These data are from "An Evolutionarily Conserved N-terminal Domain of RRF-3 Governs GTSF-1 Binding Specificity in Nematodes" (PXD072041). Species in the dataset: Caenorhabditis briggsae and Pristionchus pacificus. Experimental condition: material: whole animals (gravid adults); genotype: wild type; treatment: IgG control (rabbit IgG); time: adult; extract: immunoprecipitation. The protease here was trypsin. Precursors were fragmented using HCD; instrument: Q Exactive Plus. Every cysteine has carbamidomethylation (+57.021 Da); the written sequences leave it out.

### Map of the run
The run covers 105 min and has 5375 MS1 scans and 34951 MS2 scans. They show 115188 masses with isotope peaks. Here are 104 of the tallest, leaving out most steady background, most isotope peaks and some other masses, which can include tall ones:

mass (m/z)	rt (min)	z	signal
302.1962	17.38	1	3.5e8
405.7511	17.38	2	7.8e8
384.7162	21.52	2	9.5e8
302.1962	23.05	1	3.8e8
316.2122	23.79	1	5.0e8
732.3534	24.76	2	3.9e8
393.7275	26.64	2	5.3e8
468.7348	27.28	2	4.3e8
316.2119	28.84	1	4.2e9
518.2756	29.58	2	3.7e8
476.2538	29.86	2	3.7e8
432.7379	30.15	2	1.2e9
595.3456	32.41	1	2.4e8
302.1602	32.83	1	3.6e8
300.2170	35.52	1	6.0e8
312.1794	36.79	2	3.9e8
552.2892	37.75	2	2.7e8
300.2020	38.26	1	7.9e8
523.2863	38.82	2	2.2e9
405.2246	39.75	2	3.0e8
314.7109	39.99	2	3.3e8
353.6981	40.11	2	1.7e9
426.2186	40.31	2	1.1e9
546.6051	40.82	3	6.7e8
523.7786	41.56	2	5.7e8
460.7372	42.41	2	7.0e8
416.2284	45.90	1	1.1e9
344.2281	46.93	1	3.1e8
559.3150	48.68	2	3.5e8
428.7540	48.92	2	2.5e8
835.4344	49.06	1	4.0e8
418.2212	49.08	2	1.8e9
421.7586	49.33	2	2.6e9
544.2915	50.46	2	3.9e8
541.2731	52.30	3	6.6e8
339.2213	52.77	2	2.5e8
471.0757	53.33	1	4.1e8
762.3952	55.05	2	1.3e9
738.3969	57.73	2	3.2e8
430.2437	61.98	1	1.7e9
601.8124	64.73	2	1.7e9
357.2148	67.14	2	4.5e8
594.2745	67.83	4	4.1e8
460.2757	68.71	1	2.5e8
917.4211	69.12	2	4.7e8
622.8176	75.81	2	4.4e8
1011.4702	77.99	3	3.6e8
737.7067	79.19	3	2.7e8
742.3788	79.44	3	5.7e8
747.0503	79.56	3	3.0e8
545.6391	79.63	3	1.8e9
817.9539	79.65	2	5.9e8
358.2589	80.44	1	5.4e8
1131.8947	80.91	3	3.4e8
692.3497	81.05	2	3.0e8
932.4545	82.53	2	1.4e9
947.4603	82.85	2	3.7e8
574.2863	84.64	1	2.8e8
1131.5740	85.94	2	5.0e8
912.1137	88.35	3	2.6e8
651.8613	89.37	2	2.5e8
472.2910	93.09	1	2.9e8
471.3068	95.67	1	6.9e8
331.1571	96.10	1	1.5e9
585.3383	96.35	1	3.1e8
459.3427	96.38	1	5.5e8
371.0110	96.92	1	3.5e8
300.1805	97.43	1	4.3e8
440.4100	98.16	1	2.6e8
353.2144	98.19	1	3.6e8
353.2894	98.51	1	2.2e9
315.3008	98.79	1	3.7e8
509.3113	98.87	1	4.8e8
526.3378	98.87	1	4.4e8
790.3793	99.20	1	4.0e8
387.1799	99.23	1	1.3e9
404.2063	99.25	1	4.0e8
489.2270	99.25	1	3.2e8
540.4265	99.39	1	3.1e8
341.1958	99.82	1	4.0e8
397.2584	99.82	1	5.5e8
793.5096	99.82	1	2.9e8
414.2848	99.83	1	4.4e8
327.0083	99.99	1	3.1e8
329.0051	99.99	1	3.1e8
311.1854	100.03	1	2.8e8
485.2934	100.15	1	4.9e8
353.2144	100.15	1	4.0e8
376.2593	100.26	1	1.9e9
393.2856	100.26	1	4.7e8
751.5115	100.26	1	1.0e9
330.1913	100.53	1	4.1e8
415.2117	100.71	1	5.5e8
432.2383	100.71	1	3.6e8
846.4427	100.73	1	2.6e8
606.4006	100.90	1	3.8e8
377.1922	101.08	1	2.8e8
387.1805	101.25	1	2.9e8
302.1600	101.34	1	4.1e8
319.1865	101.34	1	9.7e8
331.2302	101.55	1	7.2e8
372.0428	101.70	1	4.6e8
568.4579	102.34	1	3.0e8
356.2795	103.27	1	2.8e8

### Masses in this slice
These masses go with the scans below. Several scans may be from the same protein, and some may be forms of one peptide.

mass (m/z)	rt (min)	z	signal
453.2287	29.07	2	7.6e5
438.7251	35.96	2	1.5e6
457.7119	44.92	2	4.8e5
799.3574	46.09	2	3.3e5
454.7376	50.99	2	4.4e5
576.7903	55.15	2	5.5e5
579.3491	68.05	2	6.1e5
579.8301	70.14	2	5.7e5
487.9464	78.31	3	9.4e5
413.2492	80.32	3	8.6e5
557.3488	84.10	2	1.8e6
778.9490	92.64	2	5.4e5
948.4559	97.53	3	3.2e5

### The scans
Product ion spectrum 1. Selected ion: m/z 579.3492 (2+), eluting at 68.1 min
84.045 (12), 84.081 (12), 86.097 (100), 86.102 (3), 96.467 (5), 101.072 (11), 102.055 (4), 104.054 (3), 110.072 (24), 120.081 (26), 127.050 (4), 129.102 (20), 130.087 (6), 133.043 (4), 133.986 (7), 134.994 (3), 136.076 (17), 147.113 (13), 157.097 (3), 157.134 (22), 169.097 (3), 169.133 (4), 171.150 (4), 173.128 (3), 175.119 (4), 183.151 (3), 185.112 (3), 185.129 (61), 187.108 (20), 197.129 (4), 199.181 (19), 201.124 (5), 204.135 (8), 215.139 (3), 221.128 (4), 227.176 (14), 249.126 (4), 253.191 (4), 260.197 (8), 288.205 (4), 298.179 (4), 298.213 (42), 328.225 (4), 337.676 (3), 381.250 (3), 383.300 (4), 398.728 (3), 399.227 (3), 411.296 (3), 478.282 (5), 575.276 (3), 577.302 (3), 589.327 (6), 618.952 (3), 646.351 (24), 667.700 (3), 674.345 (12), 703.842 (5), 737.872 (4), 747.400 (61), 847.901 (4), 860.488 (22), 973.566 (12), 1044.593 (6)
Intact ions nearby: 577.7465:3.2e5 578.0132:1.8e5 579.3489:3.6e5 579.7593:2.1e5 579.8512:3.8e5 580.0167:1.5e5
Suggested sequence: IALITGGGTGIGK
How sure: 0.99
Alternative assignments: -
From: Decr-1.3 (WBGene00112153, A0A2A6B7G4, Pristionchus pacificus)
Fragment annotation:
immonium K-NH3 84.081
immonium L/I 86.097
y1-H2O 129.102
y1-NH3 130.087
y1 147.113
a2 157.134
b2 185.129
y2-NH3 187.108
internal IT-H2O 197.129
internal LI-CO 199.181
y2 204.135
internal IT 215.139
internal LI 227.176
b3 298.213
internal LIT 328.225
a4 383.300
b4 411.296
y11-H2O++ 478.282
y7 589.327
y8 646.351
y9 747.400
y10 860.488
y11 973.566

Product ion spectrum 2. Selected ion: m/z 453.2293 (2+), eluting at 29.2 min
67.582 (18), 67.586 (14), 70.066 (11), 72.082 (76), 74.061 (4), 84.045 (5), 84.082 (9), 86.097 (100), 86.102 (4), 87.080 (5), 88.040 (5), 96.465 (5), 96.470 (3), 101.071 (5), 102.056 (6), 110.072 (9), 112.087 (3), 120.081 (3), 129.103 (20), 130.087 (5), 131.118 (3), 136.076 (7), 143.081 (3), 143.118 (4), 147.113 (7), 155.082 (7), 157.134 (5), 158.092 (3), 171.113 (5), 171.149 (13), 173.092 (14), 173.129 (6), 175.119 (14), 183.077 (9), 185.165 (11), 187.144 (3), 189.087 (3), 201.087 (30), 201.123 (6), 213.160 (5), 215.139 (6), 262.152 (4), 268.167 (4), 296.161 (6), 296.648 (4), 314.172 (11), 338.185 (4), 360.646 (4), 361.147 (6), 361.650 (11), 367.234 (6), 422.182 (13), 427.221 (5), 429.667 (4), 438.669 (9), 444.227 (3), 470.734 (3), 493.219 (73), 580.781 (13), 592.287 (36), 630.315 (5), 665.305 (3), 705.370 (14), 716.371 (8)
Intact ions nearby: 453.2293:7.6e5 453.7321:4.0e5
Suggested sequence: EALVACSR
How sure: 0.99
Alternative assignments: -
From: MTOR-associated protein MEAK7 (WBGene00306067, A0A8R1V5B0, Pristionchus pacificus)
Fragment annotation:
immonium V 72.082
immonium E-H2O 84.045
immonium L/I 86.097
a1 102.056
immonium R-NH3 112.087
internal VA-CO 143.118
y1-NH3 158.092
internal VA 171.113
a2 173.092
y1 175.119
b2-H2O 183.077
internal LV-CO 185.165
b2 201.087
internal LV 213.160
y2 262.152
b3-H2O 296.161
y5++ 296.648
b3 314.172
y3 422.182
precursor-H2O++ 444.227
y4 493.219
y5 592.287
y6 705.370

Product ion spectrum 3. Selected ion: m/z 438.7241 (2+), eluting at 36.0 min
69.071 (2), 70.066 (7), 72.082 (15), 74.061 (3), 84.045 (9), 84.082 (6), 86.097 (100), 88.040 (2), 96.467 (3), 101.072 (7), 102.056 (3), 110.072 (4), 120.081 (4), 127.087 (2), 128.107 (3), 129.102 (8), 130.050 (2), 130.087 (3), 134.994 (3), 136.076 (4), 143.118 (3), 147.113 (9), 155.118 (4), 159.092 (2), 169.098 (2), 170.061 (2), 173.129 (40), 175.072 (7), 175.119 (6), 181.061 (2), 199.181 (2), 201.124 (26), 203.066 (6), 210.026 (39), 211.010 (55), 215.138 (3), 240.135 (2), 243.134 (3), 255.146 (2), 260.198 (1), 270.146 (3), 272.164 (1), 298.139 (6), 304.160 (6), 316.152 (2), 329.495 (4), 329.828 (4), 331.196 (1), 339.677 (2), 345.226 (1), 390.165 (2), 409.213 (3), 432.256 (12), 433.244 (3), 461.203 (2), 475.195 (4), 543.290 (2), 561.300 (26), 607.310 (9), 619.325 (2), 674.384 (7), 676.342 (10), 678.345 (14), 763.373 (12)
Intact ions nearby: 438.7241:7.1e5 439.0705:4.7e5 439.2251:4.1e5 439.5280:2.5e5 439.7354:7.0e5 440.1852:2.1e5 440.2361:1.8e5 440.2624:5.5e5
Suggested sequence: DSIESVAR
How sure: 0.70
Alternative assignments: another sequence or form - 0.30
From: Fatty acid synthase (WBGene00108237, A0A2A6D0Q7, Pristionchus pacificus), if the peptide is right
Fragment annotation:
immonium V 72.082
immonium E-H2O 84.045
immonium L/I 86.097
a1 88.040
immonium E 102.056
a2 175.072
y1 175.119
b2 203.066
b3-H2O 298.139
b3 316.152
y3 345.226
y4 432.256
y5-H2O 543.290
y5 561.300
y6 674.384

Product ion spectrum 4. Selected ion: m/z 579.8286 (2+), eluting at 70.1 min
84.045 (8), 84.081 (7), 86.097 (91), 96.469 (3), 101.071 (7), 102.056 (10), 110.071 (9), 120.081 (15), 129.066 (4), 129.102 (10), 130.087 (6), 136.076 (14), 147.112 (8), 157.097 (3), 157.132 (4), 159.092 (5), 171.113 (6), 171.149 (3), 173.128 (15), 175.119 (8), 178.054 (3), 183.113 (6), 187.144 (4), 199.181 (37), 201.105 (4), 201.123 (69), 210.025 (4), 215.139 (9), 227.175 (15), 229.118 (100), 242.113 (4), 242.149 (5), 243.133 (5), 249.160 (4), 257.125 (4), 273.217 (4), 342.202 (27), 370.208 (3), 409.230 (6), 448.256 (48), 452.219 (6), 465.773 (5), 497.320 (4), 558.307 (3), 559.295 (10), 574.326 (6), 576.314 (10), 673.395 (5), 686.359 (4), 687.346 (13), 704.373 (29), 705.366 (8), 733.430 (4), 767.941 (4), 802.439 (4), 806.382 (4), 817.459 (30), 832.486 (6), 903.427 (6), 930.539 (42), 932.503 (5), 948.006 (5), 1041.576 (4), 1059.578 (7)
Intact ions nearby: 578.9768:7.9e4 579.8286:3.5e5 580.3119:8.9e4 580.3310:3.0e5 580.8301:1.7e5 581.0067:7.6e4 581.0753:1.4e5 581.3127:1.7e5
Suggested sequence: VELLQQPGFK
How sure: 0.98
Alternative assignments: -
From: Fatty acid synthase (WBGene00108237, A0A2A6D0Q7, Pristionchus pacificus)
Fragment annotation:
immonium E-H2O 84.045
immonium K-NH3 84.081
immonium L/I 86.097
immonium Q 101.071
immonium E 102.056
immonium F 120.081
y1-H2O 129.102
y1-NH3 130.087
y1 147.112
internal LL-CO 199.181
a2 201.123
internal EL-CO 215.139
internal LL 227.175
b2 229.118
internal LQ 242.149
internal EL 243.133
internal QQ 257.125
b3 342.202
internal LQQ 370.208
y7++ 409.230
y4 448.256
y8++ 465.773
y5 576.314
y6-NH3 687.346
y6 704.373
y7 817.459
y8 930.539
y9-H2O 1041.576
y9 1059.578

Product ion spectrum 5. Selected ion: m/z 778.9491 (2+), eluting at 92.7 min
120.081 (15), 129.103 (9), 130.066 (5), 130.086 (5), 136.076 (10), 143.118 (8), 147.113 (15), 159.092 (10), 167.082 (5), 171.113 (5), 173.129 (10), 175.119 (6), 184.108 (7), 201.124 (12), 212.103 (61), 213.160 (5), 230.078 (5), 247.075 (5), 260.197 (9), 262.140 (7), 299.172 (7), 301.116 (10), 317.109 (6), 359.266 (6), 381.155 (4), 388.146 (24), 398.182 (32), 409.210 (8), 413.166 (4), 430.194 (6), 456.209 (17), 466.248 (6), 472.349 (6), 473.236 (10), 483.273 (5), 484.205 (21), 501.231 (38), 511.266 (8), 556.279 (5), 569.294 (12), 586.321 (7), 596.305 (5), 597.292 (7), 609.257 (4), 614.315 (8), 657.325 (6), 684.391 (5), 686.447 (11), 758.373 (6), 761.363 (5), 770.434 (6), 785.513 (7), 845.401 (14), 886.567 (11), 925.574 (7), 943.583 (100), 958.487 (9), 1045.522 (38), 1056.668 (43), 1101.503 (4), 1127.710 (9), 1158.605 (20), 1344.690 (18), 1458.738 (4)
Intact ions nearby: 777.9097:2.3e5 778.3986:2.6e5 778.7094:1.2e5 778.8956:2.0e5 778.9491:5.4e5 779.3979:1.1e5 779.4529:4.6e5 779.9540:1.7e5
Suggested sequence: LSDNAIGTVVDIVLK
How sure: 0.99
Alternative assignments: -
From: Decr-1.3 (WBGene00112153, A0A2A6B7G4, Pristionchus pacificus)
Fragment annotation:
y1-H2O 129.103
y1-NH3 130.086
internal IG-CO 143.118
y1 147.113
internal IG 171.113
a2 173.129
b2 201.124
internal IV 213.160
internal DN 230.078
y2 260.197
internal NAI 299.172
internal DNA 301.116
internal SDN 317.109
y3 359.266
internal SDNA 388.146
b4-NH3 413.166
b4 430.194
y4 472.349
a5 473.236
b5-NH3 484.205
b5 501.231
a6 586.321
b6-H2O 596.305
b6-NH3 597.292
b6 614.315
y6 686.447
precursor-NH3++ 770.434
y7 785.513
y8 886.567
y9-H2O 925.574
y9 943.583
y10 1056.668
y11 1127.710

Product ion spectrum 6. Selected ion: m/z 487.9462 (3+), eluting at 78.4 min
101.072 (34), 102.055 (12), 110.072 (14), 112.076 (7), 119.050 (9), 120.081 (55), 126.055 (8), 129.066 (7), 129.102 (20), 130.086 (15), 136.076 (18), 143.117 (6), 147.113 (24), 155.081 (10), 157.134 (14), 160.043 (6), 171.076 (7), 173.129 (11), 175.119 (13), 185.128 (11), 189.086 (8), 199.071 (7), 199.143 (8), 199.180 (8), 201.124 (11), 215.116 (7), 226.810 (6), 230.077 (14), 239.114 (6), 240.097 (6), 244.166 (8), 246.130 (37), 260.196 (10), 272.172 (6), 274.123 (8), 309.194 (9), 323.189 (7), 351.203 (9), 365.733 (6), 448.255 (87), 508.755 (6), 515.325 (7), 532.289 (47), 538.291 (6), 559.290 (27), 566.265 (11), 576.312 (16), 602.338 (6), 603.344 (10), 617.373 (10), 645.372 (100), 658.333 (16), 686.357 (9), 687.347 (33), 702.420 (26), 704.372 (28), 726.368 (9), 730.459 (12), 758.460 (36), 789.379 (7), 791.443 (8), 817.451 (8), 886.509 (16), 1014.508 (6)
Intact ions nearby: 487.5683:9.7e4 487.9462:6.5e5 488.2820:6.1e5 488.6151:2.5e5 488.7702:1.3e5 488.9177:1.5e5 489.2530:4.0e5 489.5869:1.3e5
Compared with scan 4, this peptide measures about 303.17 Da heavier. Recurring here: that scan's y1, y4, y5, y6 and y7. Moved by the same mass: that scan's b2 to 532.289 (b4 here), b3 to 645.372 (b5 here).
Suggested sequence: FRVELLQQPGFK
How sure: 0.99
Alternative assignments: -
From: Fatty acid synthase (WBGene00108237, A0A2A6D0Q7, Pristionchus pacificus)
Fragment annotation:
immonium Q 101.072
immonium E 102.055
immonium F 120.081
y1-H2O 129.102
y1-NH3 130.086
y1 147.113
internal PG 155.081
b5++ 323.189
y3 351.203
y4 448.255
b4 532.289
y5-NH3 559.290
y5 576.312
a5 617.373
b5 645.372
y6-NH3 687.347
y6 704.372
a6 730.459
b6 758.460
y7 817.451
b7 886.509

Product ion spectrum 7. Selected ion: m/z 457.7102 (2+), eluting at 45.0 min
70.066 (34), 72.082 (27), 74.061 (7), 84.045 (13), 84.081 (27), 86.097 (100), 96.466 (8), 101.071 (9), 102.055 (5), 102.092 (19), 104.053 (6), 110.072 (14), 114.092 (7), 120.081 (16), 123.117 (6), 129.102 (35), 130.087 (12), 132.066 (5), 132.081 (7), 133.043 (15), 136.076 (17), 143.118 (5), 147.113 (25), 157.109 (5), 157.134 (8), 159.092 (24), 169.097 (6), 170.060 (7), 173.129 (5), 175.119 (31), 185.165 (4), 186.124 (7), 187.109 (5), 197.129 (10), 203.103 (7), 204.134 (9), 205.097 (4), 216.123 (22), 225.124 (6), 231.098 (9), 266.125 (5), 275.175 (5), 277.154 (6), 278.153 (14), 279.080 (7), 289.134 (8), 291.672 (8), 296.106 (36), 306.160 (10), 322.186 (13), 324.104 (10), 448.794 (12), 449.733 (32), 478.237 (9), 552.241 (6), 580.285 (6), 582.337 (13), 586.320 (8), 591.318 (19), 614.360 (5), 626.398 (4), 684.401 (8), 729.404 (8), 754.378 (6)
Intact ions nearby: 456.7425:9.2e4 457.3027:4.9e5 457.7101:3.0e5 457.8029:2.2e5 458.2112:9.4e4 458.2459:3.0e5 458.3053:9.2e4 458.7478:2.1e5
Suggested sequence: CYIAEMK
How sure: 0.98
Alternative assignments: -
From: Fatty acid synthase (WBGene00108237, A0A2A6D0Q7, Pristionchus pacificus)
Fragment annotation:
immonium E-H2O 84.045
immonium K-NH3 84.081
immonium L/I 86.097
immonium E 102.055
immonium M 104.053
y1-H2O 129.102
y1-NH3 130.087
a1 133.043
immonium Y 136.076
y1 147.113
y2 278.153
a2 296.106
b2 324.104
y4 478.237
y5 591.318
y6 754.378

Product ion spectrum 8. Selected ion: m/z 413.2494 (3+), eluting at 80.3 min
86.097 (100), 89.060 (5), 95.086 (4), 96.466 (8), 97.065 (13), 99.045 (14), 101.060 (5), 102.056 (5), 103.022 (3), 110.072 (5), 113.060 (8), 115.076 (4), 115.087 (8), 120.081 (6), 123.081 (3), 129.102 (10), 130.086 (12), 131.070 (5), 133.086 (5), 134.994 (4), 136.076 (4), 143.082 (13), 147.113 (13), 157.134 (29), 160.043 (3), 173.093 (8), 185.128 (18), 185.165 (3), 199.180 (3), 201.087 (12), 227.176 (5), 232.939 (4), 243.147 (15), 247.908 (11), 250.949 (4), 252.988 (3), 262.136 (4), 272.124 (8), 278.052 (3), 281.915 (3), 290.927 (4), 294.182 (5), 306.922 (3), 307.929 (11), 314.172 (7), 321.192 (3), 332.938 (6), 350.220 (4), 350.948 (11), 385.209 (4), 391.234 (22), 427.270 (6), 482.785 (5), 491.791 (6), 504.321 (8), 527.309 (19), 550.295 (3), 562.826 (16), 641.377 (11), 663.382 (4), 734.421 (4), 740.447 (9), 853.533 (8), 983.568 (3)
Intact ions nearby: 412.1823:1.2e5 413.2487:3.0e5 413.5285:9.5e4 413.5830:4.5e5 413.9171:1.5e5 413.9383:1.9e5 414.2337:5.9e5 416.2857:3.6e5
Suggested sequence: LAAELVHLPFK
How sure: 0.99
Alternative assignments: -
From: MTOR-associated protein MEAK7 (WBGene00306067, A0A8R1V5B0, Pristionchus pacificus)
Fragment annotation:
immonium L/I 86.097
immonium E 102.056
immonium H 110.072
internal AA-CO 115.087
immonium F 120.081
y1-H2O 129.102
y1-NH3 130.086
internal AA 143.082
y1 147.113
a2 157.134
internal AE-CO 173.093
b2 185.128
internal AE 201.087
internal AAE 272.124
y2 294.182
internal AEL 314.172
y5++ 321.192
internal LVH 350.220
b4 385.209
y3 391.234
y7++ 427.270
y8-H2O++ 482.785
y8++ 491.791
y4 504.321
y9++ 527.309
y10++ 562.826
y5 641.377
b7 734.421
y6 740.447
y7 853.533

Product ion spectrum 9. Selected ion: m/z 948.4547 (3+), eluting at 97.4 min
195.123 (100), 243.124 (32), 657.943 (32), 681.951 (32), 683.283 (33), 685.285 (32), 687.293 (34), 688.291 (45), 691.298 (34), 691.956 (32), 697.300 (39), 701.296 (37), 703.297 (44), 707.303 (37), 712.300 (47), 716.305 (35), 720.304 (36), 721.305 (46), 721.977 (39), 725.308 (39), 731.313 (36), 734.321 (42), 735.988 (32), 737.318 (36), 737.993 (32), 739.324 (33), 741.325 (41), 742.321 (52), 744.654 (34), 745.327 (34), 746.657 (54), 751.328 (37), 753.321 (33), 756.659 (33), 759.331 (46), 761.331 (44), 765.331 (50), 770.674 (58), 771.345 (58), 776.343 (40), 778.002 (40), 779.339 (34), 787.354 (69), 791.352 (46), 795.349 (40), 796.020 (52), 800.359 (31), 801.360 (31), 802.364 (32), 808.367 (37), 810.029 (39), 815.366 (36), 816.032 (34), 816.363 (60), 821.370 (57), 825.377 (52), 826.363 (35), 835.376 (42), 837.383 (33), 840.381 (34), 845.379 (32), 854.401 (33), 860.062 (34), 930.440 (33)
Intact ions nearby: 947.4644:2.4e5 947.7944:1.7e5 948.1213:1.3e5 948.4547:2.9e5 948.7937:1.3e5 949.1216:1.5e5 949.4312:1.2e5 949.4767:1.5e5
Suggested sequence: no confident match

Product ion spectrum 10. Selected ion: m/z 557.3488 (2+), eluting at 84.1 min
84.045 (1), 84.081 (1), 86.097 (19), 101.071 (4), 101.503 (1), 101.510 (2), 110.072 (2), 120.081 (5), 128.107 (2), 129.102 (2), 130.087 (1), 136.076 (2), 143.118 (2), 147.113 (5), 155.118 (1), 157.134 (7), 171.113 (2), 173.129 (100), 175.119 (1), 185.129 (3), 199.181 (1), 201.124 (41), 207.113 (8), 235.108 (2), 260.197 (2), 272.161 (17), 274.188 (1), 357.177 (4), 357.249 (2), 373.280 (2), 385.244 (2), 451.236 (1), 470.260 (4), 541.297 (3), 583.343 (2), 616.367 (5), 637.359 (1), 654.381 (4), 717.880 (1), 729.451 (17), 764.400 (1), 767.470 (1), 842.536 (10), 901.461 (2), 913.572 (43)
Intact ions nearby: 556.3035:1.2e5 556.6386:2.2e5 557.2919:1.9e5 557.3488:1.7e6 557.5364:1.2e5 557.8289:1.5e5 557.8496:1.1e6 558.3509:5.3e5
Suggested sequence: TVAIINELIK
How sure: 0.99
Alternative assignments: -
From: Fatty acid synthase (WBGene00108237, A0A2A6D0Q7, Pristionchus pacificus)
Fragment annotation:
immonium E-H2O 84.045
immonium K-NH3 84.081
immonium L/I 86.097
y1-H2O 129.102
y1-NH3 130.087
internal VA-CO 143.118
y1 147.113
internal AI-CO 157.134
internal VA 171.113
a2 173.129
internal AI 185.129
b2 201.124
y2 260.197
b3 272.161
internal INE 357.177
a4 357.249
y3 373.280
b4 385.244
internal IINE 470.260
y5 616.367
y6 729.451
y7 842.536
y8 913.572

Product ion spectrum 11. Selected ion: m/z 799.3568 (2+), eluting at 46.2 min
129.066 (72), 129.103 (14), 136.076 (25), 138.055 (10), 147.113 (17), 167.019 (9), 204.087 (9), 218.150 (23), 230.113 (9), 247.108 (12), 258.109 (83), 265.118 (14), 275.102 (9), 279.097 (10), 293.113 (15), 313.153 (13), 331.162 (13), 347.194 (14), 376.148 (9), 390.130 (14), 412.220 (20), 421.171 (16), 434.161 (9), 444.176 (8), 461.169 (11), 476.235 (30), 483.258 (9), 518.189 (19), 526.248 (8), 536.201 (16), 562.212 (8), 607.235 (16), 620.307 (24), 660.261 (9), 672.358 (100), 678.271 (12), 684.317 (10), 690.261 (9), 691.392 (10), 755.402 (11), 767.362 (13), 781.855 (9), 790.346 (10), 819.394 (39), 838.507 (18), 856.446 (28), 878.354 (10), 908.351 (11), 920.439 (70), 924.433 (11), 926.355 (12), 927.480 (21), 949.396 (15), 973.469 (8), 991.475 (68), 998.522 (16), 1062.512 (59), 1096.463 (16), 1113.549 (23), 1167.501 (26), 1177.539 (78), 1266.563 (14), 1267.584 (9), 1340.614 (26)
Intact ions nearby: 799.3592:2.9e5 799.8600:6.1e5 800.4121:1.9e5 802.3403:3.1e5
Suggested sequence: SAATVAFACEAM(ox)HSK isolated at M+1
How sure: 0.85
Alternative assignments: another sequence or form - 0.15
From: Fatty acid synthase (WBGene00108237, A0A2A6D0Q7, Pristionchus pacificus)
Fragment annotation:
y1-H2O 129.103
y1 147.113
b3 230.113
b4-H2O 313.153
b4 331.162
b5-H2O 412.220
b6-H2O 483.258
y12++ 684.317
precursor-NH3++ 790.346
y7 878.354
y8 949.396
y9 1096.463
y10 1167.501
y11 1266.563

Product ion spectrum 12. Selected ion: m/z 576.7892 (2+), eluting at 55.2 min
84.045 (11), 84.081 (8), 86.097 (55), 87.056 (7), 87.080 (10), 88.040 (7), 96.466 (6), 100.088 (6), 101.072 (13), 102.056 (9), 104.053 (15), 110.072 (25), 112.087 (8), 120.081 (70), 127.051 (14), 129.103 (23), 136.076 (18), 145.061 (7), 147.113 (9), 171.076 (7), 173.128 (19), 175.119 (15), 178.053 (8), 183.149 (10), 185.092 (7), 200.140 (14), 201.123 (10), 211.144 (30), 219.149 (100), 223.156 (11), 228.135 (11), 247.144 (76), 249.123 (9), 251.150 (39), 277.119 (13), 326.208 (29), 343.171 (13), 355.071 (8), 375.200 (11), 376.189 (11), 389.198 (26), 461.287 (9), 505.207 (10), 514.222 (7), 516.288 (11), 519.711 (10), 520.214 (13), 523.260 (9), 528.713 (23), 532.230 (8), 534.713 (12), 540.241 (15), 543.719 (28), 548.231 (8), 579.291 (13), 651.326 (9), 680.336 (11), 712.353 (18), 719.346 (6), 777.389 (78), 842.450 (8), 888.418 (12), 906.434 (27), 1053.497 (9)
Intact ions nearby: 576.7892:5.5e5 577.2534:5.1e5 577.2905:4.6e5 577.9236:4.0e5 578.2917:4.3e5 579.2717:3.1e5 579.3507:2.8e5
Suggested sequence: VFEPTGFNNK
How sure: 0.99
Alternative assignments: -
From: MTOR-associated protein MEAK7 (WBGene00306067, A0A8R1V5B0, Pristionchus pacificus)
Fragment annotation:
immonium E-H2O 84.045
immonium K-NH3 84.081
immonium N 87.056
immonium E 102.056
immonium F 120.081
y1-H2O 129.103
y1 147.113
a2 219.149
b2 247.144
y3 375.200
b3 376.189
y7++ 389.198
y5 579.291
y6 680.336
y7 777.389
y8-H2O 888.418
y8 906.434
y9 1053.497

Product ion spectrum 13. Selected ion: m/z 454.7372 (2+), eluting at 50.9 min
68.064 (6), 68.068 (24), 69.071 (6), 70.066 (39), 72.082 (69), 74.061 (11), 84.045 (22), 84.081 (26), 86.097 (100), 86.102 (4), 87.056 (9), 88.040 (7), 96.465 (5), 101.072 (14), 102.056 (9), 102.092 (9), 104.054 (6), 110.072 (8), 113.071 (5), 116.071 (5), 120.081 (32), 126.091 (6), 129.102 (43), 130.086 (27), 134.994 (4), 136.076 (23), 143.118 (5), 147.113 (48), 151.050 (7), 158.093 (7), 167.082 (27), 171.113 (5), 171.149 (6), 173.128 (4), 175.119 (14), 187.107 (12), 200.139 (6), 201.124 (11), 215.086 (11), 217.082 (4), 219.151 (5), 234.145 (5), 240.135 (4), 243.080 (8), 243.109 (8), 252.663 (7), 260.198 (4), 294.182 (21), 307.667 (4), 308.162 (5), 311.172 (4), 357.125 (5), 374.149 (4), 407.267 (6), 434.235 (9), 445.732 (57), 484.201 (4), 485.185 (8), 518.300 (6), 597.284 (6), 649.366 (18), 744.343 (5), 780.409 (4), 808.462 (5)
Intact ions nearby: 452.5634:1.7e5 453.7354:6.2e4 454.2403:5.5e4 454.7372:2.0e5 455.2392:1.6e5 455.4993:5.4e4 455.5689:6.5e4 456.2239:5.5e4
Suggested sequence: QMNQLFK
How sure: 0.95
Alternative assignments: -
From: Fatty acid synthase (WBGene00108237, A0A2A6D0Q7, Pristionchus pacificus)
Fragment annotation:
immonium Q-NH3 84.045
immonium K-NH3 84.081
immonium L/I 86.097
immonium N 87.056
a1 101.072
immonium M 104.054
immonium F 120.081
y1-H2O 129.102
y1-NH3 130.086
y1 147.113
b2-NH3 243.080
internal NQ 243.109
y2 294.182
b3-NH3 357.125
b3 374.149
y3 407.267
precursor-H2O++ 445.732
b4-H2O 484.201
b4-NH3 485.185
y4-NH3 518.300
b5-H2O 597.284
y5 649.366
b6-H2O 744.343
y6 780.409

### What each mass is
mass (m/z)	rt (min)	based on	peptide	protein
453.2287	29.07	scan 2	EALVACSR	MTOR-associated protein MEAK7 (A0A8R1V5B0)
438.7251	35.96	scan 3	DSIESVAR (uncertain)	Fatty acid synthase (A0A2A6D0Q7), if the peptide is right
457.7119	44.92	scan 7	CYIAEMK	Fatty acid synthase (A0A2A6D0Q7)
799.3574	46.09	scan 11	SAATVAFACEAM(ox)HSK isolated at M+1	Fatty acid synthase (A0A2A6D0Q7)
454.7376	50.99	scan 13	QMNQLFK	Fatty acid synthase (A0A2A6D0Q7)
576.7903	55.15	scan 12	VFEPTGFNNK	MTOR-associated protein MEAK7 (A0A8R1V5B0)
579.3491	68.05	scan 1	IALITGGGTGIGK	Decr-1.3 (A0A2A6B7G4)
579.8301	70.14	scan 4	VELLQQPGFK	Fatty acid synthase (A0A2A6D0Q7)
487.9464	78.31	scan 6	FRVELLQQPGFK	Fatty acid synthase (A0A2A6D0Q7)
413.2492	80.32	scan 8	LAAELVHLPFK	MTOR-associated protein MEAK7 (A0A8R1V5B0)
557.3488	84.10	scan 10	TVAIINELIK	Fatty acid synthase (A0A2A6D0Q7)
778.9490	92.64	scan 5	LSDNAIGTVVDIVLK	Decr-1.3 (A0A2A6B7G4)
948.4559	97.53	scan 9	unknown	-

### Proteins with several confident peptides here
- Scans 1 and 5: 2 peptides of Decr-1.3 (WBGene00112153, A0A2A6B7G4, Pristionchus pacificus). These scans cover residues 27-39 and 123-137 of its 311 residues.
- Scans 2, 8 and 12: 3 peptides of MTOR-associated protein MEAK7 (WBGene00306067, A0A8R1V5B0, Pristionchus pacificus). These scans cover residues 104-111, 145-155 and 265-274 of its 388 residues.
- Scans 4, 6, 7, 10, 11 and 13: 6 peptides of Fatty acid synthase (WBGene00108237, A0A2A6D0Q7, Pristionchus pacificus). These scans cover residues 2300-2306, 2376-2382, 2475-2486, 2504-2518 and 2584-2593 of its 2598 residues. Scan 3 may belong here too.